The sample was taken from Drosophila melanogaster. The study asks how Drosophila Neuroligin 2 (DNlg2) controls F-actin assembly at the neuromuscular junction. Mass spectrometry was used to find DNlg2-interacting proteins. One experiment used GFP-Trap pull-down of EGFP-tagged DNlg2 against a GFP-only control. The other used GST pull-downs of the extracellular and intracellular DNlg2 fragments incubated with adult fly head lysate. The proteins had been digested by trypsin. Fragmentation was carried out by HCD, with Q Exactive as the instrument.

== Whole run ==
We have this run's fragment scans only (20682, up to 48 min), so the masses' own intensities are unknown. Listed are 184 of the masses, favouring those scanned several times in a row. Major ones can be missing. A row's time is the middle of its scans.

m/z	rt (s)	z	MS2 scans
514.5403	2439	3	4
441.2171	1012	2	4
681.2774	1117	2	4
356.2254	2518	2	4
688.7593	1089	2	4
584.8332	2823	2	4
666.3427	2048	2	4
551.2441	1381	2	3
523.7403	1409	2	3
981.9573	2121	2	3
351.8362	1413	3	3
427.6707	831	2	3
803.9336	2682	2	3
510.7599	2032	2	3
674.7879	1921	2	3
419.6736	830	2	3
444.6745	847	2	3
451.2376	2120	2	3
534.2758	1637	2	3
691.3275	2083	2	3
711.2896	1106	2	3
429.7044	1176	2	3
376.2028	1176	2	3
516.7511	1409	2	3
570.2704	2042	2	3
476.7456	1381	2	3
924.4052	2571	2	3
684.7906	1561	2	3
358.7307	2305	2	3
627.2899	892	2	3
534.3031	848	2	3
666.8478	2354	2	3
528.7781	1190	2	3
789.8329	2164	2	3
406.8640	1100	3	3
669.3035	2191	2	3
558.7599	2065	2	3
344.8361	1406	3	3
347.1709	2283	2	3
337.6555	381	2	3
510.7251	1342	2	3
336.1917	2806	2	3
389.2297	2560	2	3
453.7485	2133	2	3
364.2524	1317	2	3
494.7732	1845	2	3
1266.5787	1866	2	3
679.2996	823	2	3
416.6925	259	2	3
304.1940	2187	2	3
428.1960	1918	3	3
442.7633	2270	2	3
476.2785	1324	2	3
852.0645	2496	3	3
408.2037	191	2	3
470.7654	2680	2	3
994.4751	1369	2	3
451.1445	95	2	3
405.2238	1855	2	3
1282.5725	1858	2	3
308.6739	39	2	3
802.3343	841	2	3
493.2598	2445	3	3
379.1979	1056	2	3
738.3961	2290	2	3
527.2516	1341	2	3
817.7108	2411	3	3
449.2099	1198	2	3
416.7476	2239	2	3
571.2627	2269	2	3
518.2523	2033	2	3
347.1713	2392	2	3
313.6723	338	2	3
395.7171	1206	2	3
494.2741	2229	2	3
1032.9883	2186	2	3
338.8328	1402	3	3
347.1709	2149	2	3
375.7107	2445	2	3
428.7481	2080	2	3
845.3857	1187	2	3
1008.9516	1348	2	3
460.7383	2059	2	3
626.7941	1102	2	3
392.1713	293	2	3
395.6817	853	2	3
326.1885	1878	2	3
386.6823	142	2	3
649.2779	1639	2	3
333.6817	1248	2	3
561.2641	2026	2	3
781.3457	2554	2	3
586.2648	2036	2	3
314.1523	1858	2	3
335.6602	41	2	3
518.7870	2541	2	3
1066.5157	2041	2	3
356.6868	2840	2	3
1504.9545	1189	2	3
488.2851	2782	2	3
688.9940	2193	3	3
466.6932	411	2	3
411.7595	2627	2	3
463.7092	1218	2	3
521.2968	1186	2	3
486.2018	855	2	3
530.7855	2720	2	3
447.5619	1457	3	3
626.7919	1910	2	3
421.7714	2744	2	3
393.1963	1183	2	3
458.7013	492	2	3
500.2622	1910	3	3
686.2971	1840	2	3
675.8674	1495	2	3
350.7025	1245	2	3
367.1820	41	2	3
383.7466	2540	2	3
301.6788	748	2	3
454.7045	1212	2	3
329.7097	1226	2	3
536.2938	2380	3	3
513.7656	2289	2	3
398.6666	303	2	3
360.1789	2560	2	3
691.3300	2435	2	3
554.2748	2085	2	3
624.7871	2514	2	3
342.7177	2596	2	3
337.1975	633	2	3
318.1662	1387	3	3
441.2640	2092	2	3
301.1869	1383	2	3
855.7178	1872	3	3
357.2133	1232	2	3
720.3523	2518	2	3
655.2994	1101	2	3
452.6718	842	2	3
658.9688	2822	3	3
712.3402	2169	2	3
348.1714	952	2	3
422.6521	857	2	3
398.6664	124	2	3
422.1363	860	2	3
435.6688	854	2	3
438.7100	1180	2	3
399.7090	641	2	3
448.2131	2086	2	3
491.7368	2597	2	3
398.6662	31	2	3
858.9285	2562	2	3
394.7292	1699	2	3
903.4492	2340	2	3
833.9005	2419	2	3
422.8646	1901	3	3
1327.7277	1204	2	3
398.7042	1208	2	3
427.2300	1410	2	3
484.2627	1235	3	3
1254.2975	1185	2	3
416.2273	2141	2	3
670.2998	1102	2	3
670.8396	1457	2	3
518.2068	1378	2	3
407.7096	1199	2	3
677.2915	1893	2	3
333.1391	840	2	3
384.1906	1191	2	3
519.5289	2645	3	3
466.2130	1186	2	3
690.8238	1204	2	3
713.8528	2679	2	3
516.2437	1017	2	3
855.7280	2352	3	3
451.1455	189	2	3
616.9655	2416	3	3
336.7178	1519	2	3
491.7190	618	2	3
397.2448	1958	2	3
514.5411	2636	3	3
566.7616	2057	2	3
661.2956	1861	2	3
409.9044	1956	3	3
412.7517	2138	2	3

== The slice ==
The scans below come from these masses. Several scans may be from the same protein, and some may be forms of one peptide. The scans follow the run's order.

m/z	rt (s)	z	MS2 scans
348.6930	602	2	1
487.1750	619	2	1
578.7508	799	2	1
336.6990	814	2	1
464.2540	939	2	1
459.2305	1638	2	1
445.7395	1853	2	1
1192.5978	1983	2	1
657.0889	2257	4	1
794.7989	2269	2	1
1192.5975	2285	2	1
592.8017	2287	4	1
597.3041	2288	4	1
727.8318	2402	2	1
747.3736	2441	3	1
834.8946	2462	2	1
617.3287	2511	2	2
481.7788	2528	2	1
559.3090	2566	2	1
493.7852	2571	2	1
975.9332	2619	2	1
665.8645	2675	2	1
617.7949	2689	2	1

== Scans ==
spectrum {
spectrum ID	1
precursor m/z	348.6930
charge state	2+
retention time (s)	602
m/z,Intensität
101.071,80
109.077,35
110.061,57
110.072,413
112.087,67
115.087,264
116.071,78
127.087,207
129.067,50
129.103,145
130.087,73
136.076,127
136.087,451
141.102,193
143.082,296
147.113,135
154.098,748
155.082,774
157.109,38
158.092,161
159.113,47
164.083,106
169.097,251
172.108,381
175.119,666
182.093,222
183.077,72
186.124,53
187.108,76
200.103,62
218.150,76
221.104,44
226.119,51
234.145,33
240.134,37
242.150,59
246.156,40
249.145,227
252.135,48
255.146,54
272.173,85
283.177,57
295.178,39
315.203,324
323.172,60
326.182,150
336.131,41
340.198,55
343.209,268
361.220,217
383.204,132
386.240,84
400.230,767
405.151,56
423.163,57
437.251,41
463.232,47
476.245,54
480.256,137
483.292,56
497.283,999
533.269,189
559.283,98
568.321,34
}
Top hit: QAPGPAR (near certain, 99%)
Source protein: Keratin, type I cytoskeletal 17 (KRT17, Q04695, Homo sapiens) (or a close relative), a common contaminant
Annotated peaks: 497.28: y5+, 400.23: y4+, 175.12: y1+, 172.11: a2+, 343.21: y3+, 249.15: y5++, 182.09: b2-H2O+, 158.09: y1-NH3+, 326.18: y3-NH3+, 480.26: y5-NH3+, 383.20: y4-NH3+, 101.07: a1+, 183.08: b2-NH3+, 112.09: immonium R-NH3, 200.10: b2+, 323.17: internal APGP, 226.12: internal APG, 252.14: internal PGP, 246.16: y2+, 157.11: y1-H2O+, 568.32: y6+

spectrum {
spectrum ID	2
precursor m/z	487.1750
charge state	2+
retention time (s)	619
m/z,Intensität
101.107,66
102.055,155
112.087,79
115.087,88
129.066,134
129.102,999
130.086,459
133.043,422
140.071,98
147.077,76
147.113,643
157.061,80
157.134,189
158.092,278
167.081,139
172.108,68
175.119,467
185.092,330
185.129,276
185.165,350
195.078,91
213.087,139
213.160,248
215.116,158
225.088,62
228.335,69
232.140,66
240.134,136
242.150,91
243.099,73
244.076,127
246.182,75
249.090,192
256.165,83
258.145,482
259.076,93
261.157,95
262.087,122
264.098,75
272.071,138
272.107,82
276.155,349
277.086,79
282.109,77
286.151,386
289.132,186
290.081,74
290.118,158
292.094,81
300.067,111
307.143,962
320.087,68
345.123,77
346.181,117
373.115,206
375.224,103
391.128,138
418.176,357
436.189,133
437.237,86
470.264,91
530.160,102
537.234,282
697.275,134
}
Top hit: M[Oxidation]EC[Carbamidomethyl]TEC[Carbamidomethyl]K (near certain, 99%)
Source protein: IP15820p (Q29QX9)
Annotated peaks: 129.10: y1-H2O+, 307.14: y2+, 147.11: y1+, 130.09: y1-NH3+, 133.04: immonium C(cam), 418.18: y3-H2O+, 537.23: y4+, 249.09: a2+, 289.13: y2-H2O+, 290.12: y2-NH3+, 102.06: immonium E, 213.09: b2-CH4SO+, 391.13: internal EC[Carbamidomethyl]T, 697.28: y5+, 436.19: y3+, 259.08: b2-H2O+, 277.09: b2+, 101.11: immonium K

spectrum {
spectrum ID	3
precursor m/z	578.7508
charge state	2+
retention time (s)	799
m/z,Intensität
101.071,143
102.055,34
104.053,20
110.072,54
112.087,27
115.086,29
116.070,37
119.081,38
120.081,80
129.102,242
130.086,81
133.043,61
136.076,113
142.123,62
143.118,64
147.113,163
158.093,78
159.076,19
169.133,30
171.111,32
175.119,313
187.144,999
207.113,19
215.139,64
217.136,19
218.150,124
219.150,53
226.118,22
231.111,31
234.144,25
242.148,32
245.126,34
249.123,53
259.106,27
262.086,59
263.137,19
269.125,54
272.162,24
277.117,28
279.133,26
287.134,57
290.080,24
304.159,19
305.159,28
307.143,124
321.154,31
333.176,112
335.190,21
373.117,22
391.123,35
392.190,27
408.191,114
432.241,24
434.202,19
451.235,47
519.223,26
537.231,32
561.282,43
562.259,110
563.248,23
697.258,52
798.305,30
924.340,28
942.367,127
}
Top hit: TIGSTC[Carbamidomethyl]ETC[Carbamidomethyl]K (near certain, 99%)
Source protein: Without children, isoform B (woc, A8JRE3)
Annotated peaks: 187.14: a2+, 129.10: y1-H2O+, 147.11: y1+, 942.37: y8+, 307.14: y2+, 408.19: y3+, 130.09: y1-NH3+, 143.12: internal IG-CO, 215.14: b2+, 133.04: immonium C(cam), 262.09: internal TC[Carbamidomethyl], 697.26: y5+, 102.06: immonium E, 537.23: y4+, 171.11: internal IG, 798.31: y6+, 519.22: y4-H2O+, 290.08: internal C[Carbamidomethyl]E, 272.16: b3+

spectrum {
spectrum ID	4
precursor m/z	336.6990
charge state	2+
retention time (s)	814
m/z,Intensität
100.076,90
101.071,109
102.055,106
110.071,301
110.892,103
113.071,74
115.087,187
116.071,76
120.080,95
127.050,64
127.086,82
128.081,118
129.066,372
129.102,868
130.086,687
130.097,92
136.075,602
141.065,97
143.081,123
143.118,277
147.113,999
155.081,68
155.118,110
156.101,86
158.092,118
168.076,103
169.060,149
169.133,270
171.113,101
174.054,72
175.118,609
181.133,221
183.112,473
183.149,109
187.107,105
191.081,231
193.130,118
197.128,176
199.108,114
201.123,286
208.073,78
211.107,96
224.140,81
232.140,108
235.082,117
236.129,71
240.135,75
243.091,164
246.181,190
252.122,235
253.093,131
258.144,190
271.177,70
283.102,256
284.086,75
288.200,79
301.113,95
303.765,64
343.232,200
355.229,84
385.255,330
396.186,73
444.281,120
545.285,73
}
Top hit: no confident match

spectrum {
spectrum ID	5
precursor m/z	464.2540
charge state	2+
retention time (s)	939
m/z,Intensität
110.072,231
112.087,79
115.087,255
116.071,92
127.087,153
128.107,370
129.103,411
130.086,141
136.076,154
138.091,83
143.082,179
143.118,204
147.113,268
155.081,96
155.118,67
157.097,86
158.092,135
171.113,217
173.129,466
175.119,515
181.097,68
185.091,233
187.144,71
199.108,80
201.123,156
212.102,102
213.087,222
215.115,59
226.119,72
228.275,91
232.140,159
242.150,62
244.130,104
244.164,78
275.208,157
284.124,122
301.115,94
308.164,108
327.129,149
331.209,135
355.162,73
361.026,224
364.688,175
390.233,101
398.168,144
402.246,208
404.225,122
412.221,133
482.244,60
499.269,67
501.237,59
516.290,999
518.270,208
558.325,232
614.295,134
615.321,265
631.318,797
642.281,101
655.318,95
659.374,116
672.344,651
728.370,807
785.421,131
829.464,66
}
Top hit: AALGPNQTR (near certain, 99%)
Source protein: Zinc finger CCCH domain-containing protein 15 homolog (CG8635, Q7JWR9)
Annotated peaks: 672.34: y6+, 175.12: y1+, 615.32: y5+, 115.09: a2+, 518.27: y4+, 143.08: b2+, 158.09: y1-NH3+, 785.42: y7+, 404.23: y3+, 308.16: y5++, 655.32: y6-NH3+, 112.09: immonium R-NH3, 242.15: internal ALG, 501.24: y4-NH3+

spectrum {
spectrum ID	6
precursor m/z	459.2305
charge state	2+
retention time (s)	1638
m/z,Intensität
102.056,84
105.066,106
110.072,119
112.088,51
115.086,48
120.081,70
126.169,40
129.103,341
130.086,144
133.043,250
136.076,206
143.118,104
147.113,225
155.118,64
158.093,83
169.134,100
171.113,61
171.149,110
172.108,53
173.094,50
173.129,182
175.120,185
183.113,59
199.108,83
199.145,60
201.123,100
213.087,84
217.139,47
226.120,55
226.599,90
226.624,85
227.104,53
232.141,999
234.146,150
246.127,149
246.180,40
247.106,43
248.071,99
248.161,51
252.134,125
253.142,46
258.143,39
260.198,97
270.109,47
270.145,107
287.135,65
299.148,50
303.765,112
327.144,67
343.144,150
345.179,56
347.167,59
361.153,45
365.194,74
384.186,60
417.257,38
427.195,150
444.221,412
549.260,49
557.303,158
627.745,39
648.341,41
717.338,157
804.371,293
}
Top hit: ISC[Carbamidomethyl]LPDGR (near certain, 99%)
Source protein: Uninflatable, isoform C (uif, E1JHA6)
Annotated peaks: 232.14: y2+, 444.22: y4+, 804.37: y7+, 133.04: immonium C(cam), 175.12: y1+, 173.13: a2+, 557.30: y5+, 717.34: y6+, 343.14: b3-H2O+, 427.20: y4-NH3+, 270.15: y5-H2O++, 201.12: b2+, 248.07: internal SC[Carbamidomethyl], 213.09: internal PD, 158.09: y1-NH3+, 183.11: b2-H2O+, 347.17: y3+, 112.09: immonium R-NH3, 270.11: internal PDG, 361.15: b3+

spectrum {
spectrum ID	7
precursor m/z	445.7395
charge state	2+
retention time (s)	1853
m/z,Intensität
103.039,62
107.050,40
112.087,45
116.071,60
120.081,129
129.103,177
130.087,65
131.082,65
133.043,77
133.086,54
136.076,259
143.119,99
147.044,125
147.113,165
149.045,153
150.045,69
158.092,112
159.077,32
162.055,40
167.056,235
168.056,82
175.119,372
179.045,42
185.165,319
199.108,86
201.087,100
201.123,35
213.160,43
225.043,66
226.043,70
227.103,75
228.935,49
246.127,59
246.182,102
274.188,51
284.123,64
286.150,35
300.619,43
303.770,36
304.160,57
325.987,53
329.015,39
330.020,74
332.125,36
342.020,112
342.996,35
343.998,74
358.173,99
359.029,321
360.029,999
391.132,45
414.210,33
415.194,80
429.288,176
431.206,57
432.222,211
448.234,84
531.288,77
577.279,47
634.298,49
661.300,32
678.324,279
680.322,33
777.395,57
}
Top hit: LVTEC[Carbamidomethyl]LR (very likely, 90%)
Source protein: Uninflatable, isoform C (uif, E1JHA6)
Annotated peaks: 175.12: y1+, 185.17: a2+, 678.32: y5+, 158.09: y1-NH3+, 448.23: y3+, 133.04: immonium C(cam), 777.40: y6+, 431.21: y3-NH3+, 577.28: y4+, 112.09: immonium R-NH3, 213.16: b2+, 661.30: y5-NH3+

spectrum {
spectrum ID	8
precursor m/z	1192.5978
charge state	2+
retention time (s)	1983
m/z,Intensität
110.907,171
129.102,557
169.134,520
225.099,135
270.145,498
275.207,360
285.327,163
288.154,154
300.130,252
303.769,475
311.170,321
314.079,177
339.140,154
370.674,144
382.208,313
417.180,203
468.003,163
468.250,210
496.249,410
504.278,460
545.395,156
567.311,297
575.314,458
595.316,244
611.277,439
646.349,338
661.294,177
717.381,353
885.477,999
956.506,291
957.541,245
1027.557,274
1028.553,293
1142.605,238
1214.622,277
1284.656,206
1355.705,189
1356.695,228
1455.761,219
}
Top hit: LSSM[Oxidation]PVGGGGAVAAADAAPAAAAGGDKK (very likely, 90%)
Source protein: Large ribosomal subunit protein P2 (RpLP2, P05389)
Annotated peaks: 885.48: y10+, 129.10: y1-H2O+, 270.15: b3-H2O+, 504.28: y5+, 575.31: y6+, 275.21: y2+, 717.38: y8+, 646.35: y7+, 311.17: internal PVGG, 382.21: internal PAAAA, 567.31: b6-CH4SO+, 1028.55: y12+ iso1, 956.51: y11+, 1027.56: y12+, 1284.66: y15+, 417.18: b4-H2O+, 1355.71: y16+, 288.15: b3+

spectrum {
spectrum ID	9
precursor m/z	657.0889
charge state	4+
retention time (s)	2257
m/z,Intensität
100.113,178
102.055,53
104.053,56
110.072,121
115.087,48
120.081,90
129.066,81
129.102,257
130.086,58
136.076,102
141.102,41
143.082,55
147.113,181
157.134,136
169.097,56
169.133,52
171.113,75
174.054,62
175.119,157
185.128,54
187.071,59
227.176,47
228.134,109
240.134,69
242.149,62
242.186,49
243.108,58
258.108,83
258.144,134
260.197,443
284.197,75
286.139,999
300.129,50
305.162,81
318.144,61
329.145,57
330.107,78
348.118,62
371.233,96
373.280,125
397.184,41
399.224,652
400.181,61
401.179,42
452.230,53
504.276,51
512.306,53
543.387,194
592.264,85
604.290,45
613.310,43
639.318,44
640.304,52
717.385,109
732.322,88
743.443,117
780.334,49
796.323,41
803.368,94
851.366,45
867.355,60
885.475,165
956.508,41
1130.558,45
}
Relative to scan 8, the neutral mass is about 241.15 Da heavier. Recurring here: that scan's y5+, y8+, y10+ and y11+.
Top hit: EKLSSMPVGGGGAVAAADAAPAAAAGGDKK (toss-up, 60%); alternatively something else (toss-up, 40%)
Source protein: Large ribosomal subunit protein P2 (RpLP2, P05389), if the peptide is right
Annotated peaks: 129.10: y1-H2O+, 147.11: y1+, 885.48: y10+, 258.14: b2+, 717.39: y8+, 371.23: b3+, 240.13: b2-H2O+, 130.09: y1-NH3+, 104.05: immonium M, 102.06: a1+, 504.28: y5+, 956.51: y11+

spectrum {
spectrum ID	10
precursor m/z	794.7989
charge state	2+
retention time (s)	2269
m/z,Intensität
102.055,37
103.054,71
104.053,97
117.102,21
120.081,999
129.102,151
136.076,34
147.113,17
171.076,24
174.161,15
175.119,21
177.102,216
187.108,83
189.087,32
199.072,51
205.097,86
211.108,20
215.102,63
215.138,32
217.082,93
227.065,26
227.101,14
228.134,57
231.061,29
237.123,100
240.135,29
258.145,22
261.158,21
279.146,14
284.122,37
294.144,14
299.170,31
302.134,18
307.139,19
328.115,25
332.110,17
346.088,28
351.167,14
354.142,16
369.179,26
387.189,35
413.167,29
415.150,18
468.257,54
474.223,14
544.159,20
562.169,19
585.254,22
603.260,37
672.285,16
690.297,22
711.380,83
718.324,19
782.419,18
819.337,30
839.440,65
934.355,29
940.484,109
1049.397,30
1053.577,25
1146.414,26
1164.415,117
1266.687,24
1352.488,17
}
Top hit: KEESESEDDDMGFA (near certain, 99%)
Source protein: Large ribosomal subunit protein P2 (RpLP2, P05389)
Annotated peaks: 120.08: immonium F, 177.10: internal GF-CO, 1164.42: b10+, 237.12: y2+, 104.05: immonium M, 217.08: internal ES, 205.10: internal GF, 199.07: internal ES-H2O, 603.26: b5+, 102.06: immonium E, 387.19: b3+, 189.09: internal ES-CO, 1049.40: b9+, 819.34: b7+, 934.36: b8+, 240.14: b2-H2O+, 231.06: internal DD, 346.09: internal DDD, 1146.41: b10-H2O+, 369.18: b3-H2O+, 585.25: b5-H2O+, 690.30: b6+, 258.15: b2+, 332.11: internal SED, 1352.49: b12+, 672.29: b6-H2O+, 294.14: y3+, 474.22: b4+

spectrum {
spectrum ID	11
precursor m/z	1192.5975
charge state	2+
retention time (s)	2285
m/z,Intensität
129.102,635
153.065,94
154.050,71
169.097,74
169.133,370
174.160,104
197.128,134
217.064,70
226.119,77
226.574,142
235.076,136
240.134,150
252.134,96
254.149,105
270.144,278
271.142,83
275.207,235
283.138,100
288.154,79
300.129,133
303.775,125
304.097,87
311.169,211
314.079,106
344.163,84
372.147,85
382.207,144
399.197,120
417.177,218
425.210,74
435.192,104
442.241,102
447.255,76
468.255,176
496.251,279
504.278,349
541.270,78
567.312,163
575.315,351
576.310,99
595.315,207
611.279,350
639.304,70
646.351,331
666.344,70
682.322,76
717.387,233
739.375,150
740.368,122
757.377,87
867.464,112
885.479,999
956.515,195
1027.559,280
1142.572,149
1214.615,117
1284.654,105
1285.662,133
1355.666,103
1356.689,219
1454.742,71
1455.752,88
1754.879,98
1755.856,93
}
Same precursor as scan 8, but 5 min later. The peaks in common include scan 8's y5+, y6+, y7+, y8+, y10+, y11+, y12+ and y15+.
Top hit: LSSM[Oxidation]PVGGGGAVAAADAAPAAAAGGDKK (near certain, 99%)
Source protein: Large ribosomal subunit protein P2 (RpLP2, P05389)
Annotated peaks: 885.48: y10+, 129.10: y1-H2O+, 169.13: internal PV-CO, 575.32: y6+, 504.28: y5+, 646.35: y7+, 1027.56: y12+, 270.14: b3-H2O+, 275.21: y2+, 717.39: y8+, 417.18: b4-H2O+, 311.17: internal PVGG, 956.52: y11+, 567.31: b6-CH4SO+, 240.13: internal AAP, 1142.57: y13+, 382.21: internal PAAAA, 235.08: internal SM[Oxidation], 197.13: internal PV, 1285.66: y15+ iso1, 867.46: y10-H2O+, 254.15: internal PVG, 1284.65: y15+, 435.19: b4+, 344.16: internal M[Oxidation]PV, 288.15: b3+, 447.26: y4+, 169.10: internal AP, 217.06: internal SM[Oxidation]-H2O

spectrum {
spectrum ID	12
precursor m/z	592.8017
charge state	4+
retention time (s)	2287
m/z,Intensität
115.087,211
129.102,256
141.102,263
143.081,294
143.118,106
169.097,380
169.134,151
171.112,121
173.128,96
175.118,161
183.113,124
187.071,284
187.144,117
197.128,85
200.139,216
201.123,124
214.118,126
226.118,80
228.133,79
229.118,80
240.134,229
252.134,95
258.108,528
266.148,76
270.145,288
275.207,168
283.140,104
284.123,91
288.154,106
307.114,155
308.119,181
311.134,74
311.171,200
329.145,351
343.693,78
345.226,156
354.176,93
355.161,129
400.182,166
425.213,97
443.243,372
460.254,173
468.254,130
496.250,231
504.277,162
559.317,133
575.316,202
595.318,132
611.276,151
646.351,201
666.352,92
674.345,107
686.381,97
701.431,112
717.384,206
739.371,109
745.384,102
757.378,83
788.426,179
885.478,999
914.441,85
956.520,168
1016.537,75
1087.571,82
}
Compared with scan 11, this peptide measures about 16.00 Da lighter. Shared peaks include that scan's b3+, y2+, y5+, y6+, y7+, y8+, y10+ and y11+.
Top hit: LSSMPVGGGGAVAAADAAPAAAAGGDKK (very likely, 90%)
Source protein: Large ribosomal subunit protein P2 (RpLP2, P05389)
Annotated peaks: 885.48: y10+, 258.11: internal AAD, 443.24: y10++, 329.15: internal AAAD, 270.15: b3-H2O+, 129.10: y1-H2O+, 240.13: internal AAP, 717.38: y8+, 575.32: y6+, 646.35: y7+, 311.17: internal PVGG, 788.43: y9+, 275.21: y2+, 956.52: y11+, 504.28: y5+, 355.16: internal DAAP, 214.12: internal VGG, 183.11: b2-H2O+, 201.12: b2+, 288.15: b3+, 425.21: internal PVGGGG, 173.13: a2+, 914.44: b11+, 228.13: internal GAV

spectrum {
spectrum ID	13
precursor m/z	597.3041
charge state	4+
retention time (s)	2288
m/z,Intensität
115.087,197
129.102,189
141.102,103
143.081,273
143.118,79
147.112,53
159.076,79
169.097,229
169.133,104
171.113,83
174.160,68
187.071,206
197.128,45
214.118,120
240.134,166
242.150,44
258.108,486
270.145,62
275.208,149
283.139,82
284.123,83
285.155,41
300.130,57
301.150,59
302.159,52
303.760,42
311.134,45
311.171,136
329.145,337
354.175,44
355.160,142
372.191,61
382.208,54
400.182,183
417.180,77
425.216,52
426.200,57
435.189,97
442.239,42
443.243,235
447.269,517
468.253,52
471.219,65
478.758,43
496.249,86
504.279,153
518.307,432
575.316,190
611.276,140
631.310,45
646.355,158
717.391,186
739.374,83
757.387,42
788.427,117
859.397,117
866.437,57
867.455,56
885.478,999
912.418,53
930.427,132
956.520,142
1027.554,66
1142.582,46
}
Top hit: LSSM[Oxidation]PVGGGGAVAAADAAPAAAAGGDKK selected as M+2 (near certain, 99%)
Source protein: Large ribosomal subunit protein P2 (RpLP2, P05389)
Annotated peaks: 885.48: y10+, 258.11: internal AAD, 329.15: internal AAAD, 443.24: y10++, 575.32: y6+, 129.10: y1-H2O+, 717.39: y8+, 240.13: internal AAP, 646.36: y7+, 504.28: y5+, 275.21: y2+, 355.16: internal DAAP, 956.52: y11+, 311.17: internal PVGG, 930.43: b11+, 214.12: internal VGG, 788.43: y9+, 859.40: b10+, 435.19: b4+, 417.18: b4-H2O+, 1027.55: y12+, 270.15: b3-H2O+, 301.15: internal GDK, 866.44: b11-CH4SO+, 867.46: y10-H2O+, 382.21: internal PAAAA, 147.11: y1+, 912.42: b11-H2O+, 425.22: internal PVGGGG, 1142.58: y13+, 631.31: b6+, 242.15: internal AVA, 478.76: y11++, 285.16: internal GGAV

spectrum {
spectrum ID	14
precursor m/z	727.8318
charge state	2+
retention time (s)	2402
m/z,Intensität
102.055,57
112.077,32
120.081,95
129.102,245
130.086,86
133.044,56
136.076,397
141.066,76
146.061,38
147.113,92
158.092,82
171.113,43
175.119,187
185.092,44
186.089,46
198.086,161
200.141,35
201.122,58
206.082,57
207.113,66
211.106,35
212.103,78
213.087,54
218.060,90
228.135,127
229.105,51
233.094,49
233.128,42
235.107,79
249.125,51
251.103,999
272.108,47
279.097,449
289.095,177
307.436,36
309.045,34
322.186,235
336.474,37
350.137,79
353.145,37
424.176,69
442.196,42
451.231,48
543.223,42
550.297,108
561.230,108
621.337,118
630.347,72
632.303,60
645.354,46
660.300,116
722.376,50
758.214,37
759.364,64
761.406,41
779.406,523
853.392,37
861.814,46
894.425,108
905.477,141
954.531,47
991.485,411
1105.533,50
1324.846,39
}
Top hit: DYANPDGTAVEFR (near certain, 99%)
Source protein: Uninflatable, isoform C (uif, E1JHA6)
Annotated peaks: 251.10: a2+, 779.41: y7+, 279.10: b2+, 991.49: y9+, 136.08: immonium Y, 322.19: y2+, 175.12: y1+, 621.34: y5+, 561.23: b5+, 894.43: y8+, 550.30: y4+, 120.08: immonium F, 158.09: y1-NH3+, 350.14: b3+, 235.11: internal YA, 212.10: internal NP, 207.11: internal YA-CO, 102.06: immonium E, 213.09: internal PD, 722.38: y6+, 1105.53: y10+, 451.23: y3+, 186.09: internal AN, 185.09: internal PD-CO, 171.11: internal AV, 543.22: b5-H2O+, 442.20: internal PDGTA

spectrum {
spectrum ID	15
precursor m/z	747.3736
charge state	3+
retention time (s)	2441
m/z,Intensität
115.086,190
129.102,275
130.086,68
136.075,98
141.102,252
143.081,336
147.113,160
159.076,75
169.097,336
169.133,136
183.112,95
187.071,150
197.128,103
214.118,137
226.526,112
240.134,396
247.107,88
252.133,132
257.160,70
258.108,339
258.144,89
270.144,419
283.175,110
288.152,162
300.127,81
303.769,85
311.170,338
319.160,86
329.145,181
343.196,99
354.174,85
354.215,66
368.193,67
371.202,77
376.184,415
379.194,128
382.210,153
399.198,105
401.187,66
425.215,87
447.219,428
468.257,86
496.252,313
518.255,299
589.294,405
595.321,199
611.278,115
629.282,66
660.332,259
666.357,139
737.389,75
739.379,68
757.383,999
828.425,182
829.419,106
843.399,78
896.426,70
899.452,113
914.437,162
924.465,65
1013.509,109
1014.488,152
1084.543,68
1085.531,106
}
Relative to scan 12, this peptide measures about 128.08 Da lighter. Shared peaks include scan 12's b3+ and b11+. Moved by the same mass, divided by the ion's charge: that scan's y8+ to 589.29 (y7+ here), y9+ to 660.33 (y8+ here), y10+ to 757.38 (y9+ here), y10++ to 379.19 (y9++ here), y11+ to 828.43 (y10+ here).
Top hit: LSSMPVGGGGAVAAADAAPAAAAGGDK (near certain, 99%)
Source protein: Large ribosomal subunit protein P2 (RpLP2, P05389)
Annotated peaks: 757.38: y9+, 447.22: y5+, 270.14: b3-H2O+, 376.18: y4+, 589.29: y7+, 240.13: internal AAP, 258.11: internal AAD, 311.17: internal PVGG, 169.10: internal AP, 143.08: internal AA, 518.26: y6+, 129.10: y1-H2O+, 660.33: y8+, 141.10: internal AP-CO, 115.09: internal AA-CO, 828.43: y10+, 329.15: internal AAAD, 288.15: b3+, 914.44: b11+, 147.11: y1+, 382.21: internal PAAAA, 1014.49: y12+, 187.07: internal AD, 214.12: internal VGG, 169.13: internal PV-CO, 379.19: y9++, 899.45: y11+, 1013.51: b12+, 1085.53: y13+, 197.13: internal PV, 183.11: b2-H2O+, 425.22: internal PVGGGG, 319.16: y3+, 843.40: b10+, 159.08: internal AD-CO, 896.43: b11-H2O+, 130.09: y1-NH3+, 739.38: y9-H2O+, 1084.54: b13+, 368.19: internal PVGGG, 401.19: b4-H2O+

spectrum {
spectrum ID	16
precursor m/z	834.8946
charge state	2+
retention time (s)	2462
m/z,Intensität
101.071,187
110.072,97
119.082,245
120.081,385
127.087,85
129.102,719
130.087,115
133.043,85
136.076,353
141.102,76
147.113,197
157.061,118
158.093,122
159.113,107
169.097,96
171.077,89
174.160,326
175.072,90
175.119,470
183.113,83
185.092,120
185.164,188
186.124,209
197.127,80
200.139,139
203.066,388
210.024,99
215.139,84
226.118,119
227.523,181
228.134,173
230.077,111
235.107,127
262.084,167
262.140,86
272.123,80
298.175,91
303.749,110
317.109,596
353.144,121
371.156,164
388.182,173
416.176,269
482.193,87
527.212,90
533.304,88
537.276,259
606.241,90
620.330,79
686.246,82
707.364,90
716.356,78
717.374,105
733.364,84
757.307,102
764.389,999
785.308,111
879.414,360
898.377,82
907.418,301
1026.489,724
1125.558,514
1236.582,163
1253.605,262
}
Top hit: SDNVQVFDGSSTSGLR (near certain, 99%)
Source protein: Uninflatable, isoform C (uif, E1JHA6)
Annotated peaks: 764.39: y8+, 1026.49: y10+, 317.11: b3+, 1125.56: y11+, 175.12: y1+, 203.07: b2+, 120.08: immonium F, 879.41: y9+, 416.18: b4+, 1253.61: y12+, 101.07: immonium Q, 228.13: internal VQ, 388.18: a4+, 1236.58: y12-NH3+, 200.14: internal VQ-CO, 158.09: y1-NH3+, 230.08: internal DN, 707.36: y7+, 175.07: a2+, 527.21: b5-NH3+, 533.30: y5+, 620.33: y6+

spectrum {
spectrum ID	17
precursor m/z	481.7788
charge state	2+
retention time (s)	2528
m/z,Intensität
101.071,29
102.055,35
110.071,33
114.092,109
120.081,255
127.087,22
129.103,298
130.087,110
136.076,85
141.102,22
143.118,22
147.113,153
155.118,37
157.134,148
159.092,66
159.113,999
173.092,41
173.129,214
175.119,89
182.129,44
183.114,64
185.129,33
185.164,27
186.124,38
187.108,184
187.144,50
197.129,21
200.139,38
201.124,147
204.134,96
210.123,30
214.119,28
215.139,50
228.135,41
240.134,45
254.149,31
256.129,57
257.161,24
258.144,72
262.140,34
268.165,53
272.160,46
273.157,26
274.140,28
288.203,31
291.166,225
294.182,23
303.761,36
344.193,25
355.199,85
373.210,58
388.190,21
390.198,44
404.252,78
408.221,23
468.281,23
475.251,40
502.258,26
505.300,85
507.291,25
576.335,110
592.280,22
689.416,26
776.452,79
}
Top hit: SVSLATLSGK (near certain, 99%)
Source protein: Uninflatable, isoform C (uif, E1JHA6)
Annotated peaks: 159.11: a2+, 129.10: y1-H2O+, 291.17: y3+, 173.13: internal SL-CO, 187.11: b2+, 147.11: y1+, 157.13: internal LA-CO, 201.12: internal SL, 130.09: y1-NH3+, 576.34: y6+, 204.13: y2+, 505.30: y5+, 776.45: y8+, 404.25: y4+, 258.14: internal LSG, 183.11: internal SL-H2O, 373.21: internal SLAT, 256.13: b3-H2O+, 187.14: internal TL-CO, 215.14: internal TL, 272.16: internal SLA, 240.13: internal LSG-H2O, 173.09: internal AT, 186.12: y2-H2O+, 185.13: internal LA, 254.15: internal SLA-H2O, 274.14: b3+, 689.42: y7+, 273.16: y3-H2O+, 197.13: internal TL-H2O

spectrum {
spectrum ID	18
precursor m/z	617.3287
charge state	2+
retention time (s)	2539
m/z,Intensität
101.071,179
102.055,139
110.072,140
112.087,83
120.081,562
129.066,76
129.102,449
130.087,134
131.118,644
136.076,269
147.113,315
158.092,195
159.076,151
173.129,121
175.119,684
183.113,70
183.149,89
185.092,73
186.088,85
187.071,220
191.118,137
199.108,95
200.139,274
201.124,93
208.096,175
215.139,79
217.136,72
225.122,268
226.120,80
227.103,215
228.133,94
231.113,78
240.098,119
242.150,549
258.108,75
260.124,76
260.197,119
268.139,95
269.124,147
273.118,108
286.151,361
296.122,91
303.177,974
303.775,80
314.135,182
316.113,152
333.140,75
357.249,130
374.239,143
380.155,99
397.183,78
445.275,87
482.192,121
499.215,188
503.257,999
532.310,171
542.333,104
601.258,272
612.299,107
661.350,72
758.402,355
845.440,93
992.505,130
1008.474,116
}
Top hit: LQFSPESANIK (near certain, 99%)
Source protein: Uninflatable, isoform C (uif, E1JHA6)
Annotated peaks: 120.08: immonium F, 242.15: b2+, 129.10: y1-H2O+, 758.40: y7+, 147.11: y1+, 225.12: b2-NH3+, 499.22: internal PESAN, 314.14: internal SPE, 101.07: immonium Q, 532.31: y5+, 374.24: y3+, 102.06: immonium E, 130.09: y1-NH3+, 992.51: y9+, 260.20: y2+, 273.12: internal SAN, 612.30: internal PESANI, 845.44: y8+, 296.12: internal SPE-H2O, 445.28: y4+, 661.35: y6+

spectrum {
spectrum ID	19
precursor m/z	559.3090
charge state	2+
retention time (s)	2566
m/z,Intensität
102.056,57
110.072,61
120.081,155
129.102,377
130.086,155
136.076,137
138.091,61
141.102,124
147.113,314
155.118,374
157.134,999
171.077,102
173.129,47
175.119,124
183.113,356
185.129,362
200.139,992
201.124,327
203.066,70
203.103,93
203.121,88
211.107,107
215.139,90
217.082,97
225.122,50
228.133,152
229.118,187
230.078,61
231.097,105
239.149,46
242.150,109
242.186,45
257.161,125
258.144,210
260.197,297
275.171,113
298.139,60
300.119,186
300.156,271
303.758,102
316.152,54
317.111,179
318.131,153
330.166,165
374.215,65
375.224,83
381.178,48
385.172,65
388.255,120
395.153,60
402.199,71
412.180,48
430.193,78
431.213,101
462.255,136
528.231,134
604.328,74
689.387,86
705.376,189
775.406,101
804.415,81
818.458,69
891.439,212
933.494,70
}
Top hit: ALDITSEIQK (near certain, 99%)
Source protein: Uninflatable, isoform C (uif, E1JHA6)
Annotated peaks: 157.13: a2+, 129.10: y1-H2O+, 185.13: b2+, 147.11: y1+, 300.16: b3+, 258.14: y2-NH3+, 705.38: y6+, 300.12: internal TSE-H2O, 330.17: internal DIT, 130.09: y1-NH3+, 318.13: internal TSE, 257.16: y2-H2O+, 388.26: y3+, 275.17: y2+, 431.21: internal ITSE, 604.33: y5+, 933.49: y8+, 818.46: y7+, 102.06: immonium E
Probable second peptide in the scan: NLSDNLSDLK (2+, m/z 559.79): 228.13: b2+, 260.20: y2+, 375.22: y3+, 430.19: b4+, 462.26: y4+, 689.39: y6+, 891.44: y8+

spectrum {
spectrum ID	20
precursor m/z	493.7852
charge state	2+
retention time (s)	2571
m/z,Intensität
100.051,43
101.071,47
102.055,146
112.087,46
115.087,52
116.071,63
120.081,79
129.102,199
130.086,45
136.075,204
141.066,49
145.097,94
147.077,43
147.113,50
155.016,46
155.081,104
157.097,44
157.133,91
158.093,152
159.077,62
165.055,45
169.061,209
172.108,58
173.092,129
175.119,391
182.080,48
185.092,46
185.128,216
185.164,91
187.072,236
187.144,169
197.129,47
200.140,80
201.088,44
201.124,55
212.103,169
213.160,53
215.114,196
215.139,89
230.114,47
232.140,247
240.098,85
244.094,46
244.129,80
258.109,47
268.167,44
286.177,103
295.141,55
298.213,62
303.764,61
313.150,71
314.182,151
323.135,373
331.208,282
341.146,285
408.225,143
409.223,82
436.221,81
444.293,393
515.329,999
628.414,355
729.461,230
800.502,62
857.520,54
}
Top hit: EGATLALVGR (near certain, 99%)
Source protein: RH05486p (CG3699, Q5BII6)
Annotated peaks: 515.33: y5+, 444.29: y4+, 175.12: y1+, 628.41: y6+, 341.15: b4-H2O+, 331.21: y3+, 232.14: y2+, 187.07: b2+, 729.46: y7+, 185.13: internal LA, 169.06: b2-H2O+, 129.10: internal VG-CO, 215.11: y2-NH3+, 187.14: internal TL-CO, 158.09: y1-NH3+, 314.18: y3-NH3+, 102.06: a1+, 173.09: internal AT, 155.08: internal AT-H2O, 286.18: internal ATL, 145.10: internal AT-CO, 157.13: internal LA-CO, 185.16: internal LV-CO, 215.14: internal TL, 240.10: b3-H2O+, 159.08: a2+, 800.50: y8+, 298.21: internal LAL, 857.52: y9+, 213.16: internal LV, 197.13: internal TL-H2O, 258.11: b3+, 230.11: a3+, 112.09: immonium R-NH3, 268.17: internal ATL-H2O, 157.10: internal VG

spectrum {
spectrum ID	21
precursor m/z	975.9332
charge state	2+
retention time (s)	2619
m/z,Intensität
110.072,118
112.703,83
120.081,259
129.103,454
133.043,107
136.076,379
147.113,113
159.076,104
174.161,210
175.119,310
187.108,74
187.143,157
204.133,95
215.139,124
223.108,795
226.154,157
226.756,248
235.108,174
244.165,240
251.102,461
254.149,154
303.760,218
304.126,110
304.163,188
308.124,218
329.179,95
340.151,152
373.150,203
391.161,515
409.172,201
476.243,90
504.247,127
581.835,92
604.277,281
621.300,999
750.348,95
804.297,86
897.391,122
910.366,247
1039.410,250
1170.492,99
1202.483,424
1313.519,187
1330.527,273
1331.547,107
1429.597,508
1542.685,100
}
Top hit: SYGTIVQYEC[Carbamidomethyl]EPGYER (near certain, 99%)
Source protein: Uninflatable, isoform C (uif, E1JHA6)
Annotated peaks: 621.30: y5+, 223.11: a2+, 391.16: b4-H2O+, 1429.60: y11+, 251.10: b2+, 1202.48: y9+, 136.08: immonium Y, 175.12: y1+, 604.28: y5-NH3+, 1330.53: y10+, 1039.41: y8+, 910.37: y7+, 308.12: b3+, 409.17: b4+, 304.16: y2+, 1313.52: b11-NH3+, 187.14: internal TI-CO, 504.25: b5-H2O+, 215.14: internal TI, 133.04: immonium C(cam), 159.08: internal GT, 1542.69: y12+, 750.35: y6+

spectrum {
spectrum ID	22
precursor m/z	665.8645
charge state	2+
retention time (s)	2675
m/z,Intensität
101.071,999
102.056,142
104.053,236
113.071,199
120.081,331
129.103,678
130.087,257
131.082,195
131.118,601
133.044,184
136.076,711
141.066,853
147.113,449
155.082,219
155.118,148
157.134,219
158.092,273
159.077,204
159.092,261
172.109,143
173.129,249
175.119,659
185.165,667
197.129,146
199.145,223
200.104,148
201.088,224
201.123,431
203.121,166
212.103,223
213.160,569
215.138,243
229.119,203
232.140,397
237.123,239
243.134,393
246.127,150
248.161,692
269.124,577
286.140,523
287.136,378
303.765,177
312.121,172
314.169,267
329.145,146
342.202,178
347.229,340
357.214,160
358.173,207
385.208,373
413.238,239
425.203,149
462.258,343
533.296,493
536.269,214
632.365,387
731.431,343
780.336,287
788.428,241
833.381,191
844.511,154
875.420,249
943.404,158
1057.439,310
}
Top hit: GTQAEIVVADVTK (near certain, 99%)
Source protein: RH05486p (CG3699, Q5BII6)
Annotated peaks: 101.07: immonium Q, 141.07: b2-H2O+, 248.16: y2+, 129.10: y1-H2O+, 269.12: b3-H2O+, 286.14: internal VAD, 533.30: y5+, 147.11: y1+, 632.37: y6+, 287.14: b3+, 385.21: internal VVAD, 462.26: y4+, 731.43: y7+, 347.23: y3+, 314.17: internal AEI, 130.09: y1-NH3+, 413.24: internal AEIV, 358.17: b4+, 159.08: b2+, 131.08: a2+, 342.20: internal EIV, 357.21: y7-H2O++, 844.51: y8+, 329.15: internal QAE, 102.06: immonium E

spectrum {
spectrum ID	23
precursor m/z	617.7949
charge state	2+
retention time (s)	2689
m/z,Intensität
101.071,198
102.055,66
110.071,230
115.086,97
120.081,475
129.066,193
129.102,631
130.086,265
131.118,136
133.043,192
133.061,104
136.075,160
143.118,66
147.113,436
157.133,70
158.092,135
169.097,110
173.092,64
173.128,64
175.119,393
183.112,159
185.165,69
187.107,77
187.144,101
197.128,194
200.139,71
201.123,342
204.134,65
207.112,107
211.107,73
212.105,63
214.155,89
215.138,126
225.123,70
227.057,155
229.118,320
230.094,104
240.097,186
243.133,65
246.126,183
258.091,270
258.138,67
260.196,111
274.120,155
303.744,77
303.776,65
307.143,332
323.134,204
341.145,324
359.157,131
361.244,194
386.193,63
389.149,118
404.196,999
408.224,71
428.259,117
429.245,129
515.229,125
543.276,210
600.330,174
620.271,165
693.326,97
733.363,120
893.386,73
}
Top hit: IDLC[Carbamidomethyl]LSEPC[Carbamidomethyl]K (near certain, 99%)
Source protein: Uninflatable, isoform C (uif, E1JHA6)
Annotated peaks: 404.20: y3+, 129.10: y1-H2O+, 147.11: y1+, 201.12: a2+, 307.14: y2+, 229.12: b2+, 130.09: y1-NH3+, 133.04: immonium C(cam), 620.27: y5+, 515.23: y4-H2O+, 389.15: internal DLC[Carbamidomethyl], 893.39: y7+, 211.11: b2-H2O+, 102.06: immonium E

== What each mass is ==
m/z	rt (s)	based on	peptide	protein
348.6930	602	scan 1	QAPGPAR	KRT17 of Homo sapiens (or a close relative), a contaminant
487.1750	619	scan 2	M[Oxidation]EC[Carbamidomethyl]TEC[Carbamidomethyl]K	IP15820p (Q29QX9)
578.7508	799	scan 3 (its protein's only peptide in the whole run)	TIGSTC[Carbamidomethyl]ETC[Carbamidomethyl]K	woc (rests on one peptide)
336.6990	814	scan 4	unlabelled	-
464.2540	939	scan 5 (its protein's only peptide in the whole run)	AALGPNQTR	CG8635 (rests on one peptide)
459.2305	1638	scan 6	ISC[Carbamidomethyl]LPDGR	uif
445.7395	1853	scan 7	LVTEC[Carbamidomethyl]LR	uif
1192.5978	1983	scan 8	LSSM[Oxidation]PVGGGGAVAAADAAPAAAAGGDKK	RpLP2
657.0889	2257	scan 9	EKLSSMPVGGGGAVAAADAAPAAAAGGDKK (uncertain)	RpLP2, if the peptide is right
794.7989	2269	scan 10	KEESESEDDDMGFA	RpLP2
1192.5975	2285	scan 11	LSSM[Oxidation]PVGGGGAVAAADAAPAAAAGGDKK	RpLP2
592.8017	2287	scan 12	LSSMPVGGGGAVAAADAAPAAAAGGDKK	RpLP2
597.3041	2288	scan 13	LSSM[Oxidation]PVGGGGAVAAADAAPAAAAGGDKK selected as M+2	RpLP2
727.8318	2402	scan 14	DYANPDGTAVEFR	uif
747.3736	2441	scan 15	LSSMPVGGGGAVAAADAAPAAAAGGDK	RpLP2
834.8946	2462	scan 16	SDNVQVFDGSSTSGLR	uif
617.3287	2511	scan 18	LQFSPESANIK	uif
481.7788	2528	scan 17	SVSLATLSGK	uif
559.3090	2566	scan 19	ALDITSEIQK	uif
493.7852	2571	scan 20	EGATLALVGR	RH05486p (Q5BII6)
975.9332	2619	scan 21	SYGTIVQYEC[Carbamidomethyl]EPGYER	uif
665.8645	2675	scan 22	GTQAEIVVADVTK	RH05486p (Q5BII6)
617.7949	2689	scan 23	IDLC[Carbamidomethyl]LSEPC[Carbamidomethyl]K	uif

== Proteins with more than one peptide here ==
- Scans 6, 7, 14, 16, 17, 18, 19, 21 and 23: 9 peptides of Uninflatable, isoform C (uif, E1JHA6). These scans cover residues 276-285, 490-505, 591-597, 656-663, 695-710, 925-937, 1594-1604, 2217-2226 and 2734-2743 of its 3589 residues.
- Scans 8, 10, 11, 12, 13 and 15: 3 peptides of Large ribosomal subunit protein P2 (RpLP2, P05389). These scans cover residues 62-89 and 97-110 of its 113 residues. Scan 9 may belong here too.
- Scans 20 and 22: 2 peptides of RH05486p (CG3699, Q5BII6). These scans cover residues 32-41 and 55-67 of its 255 residues.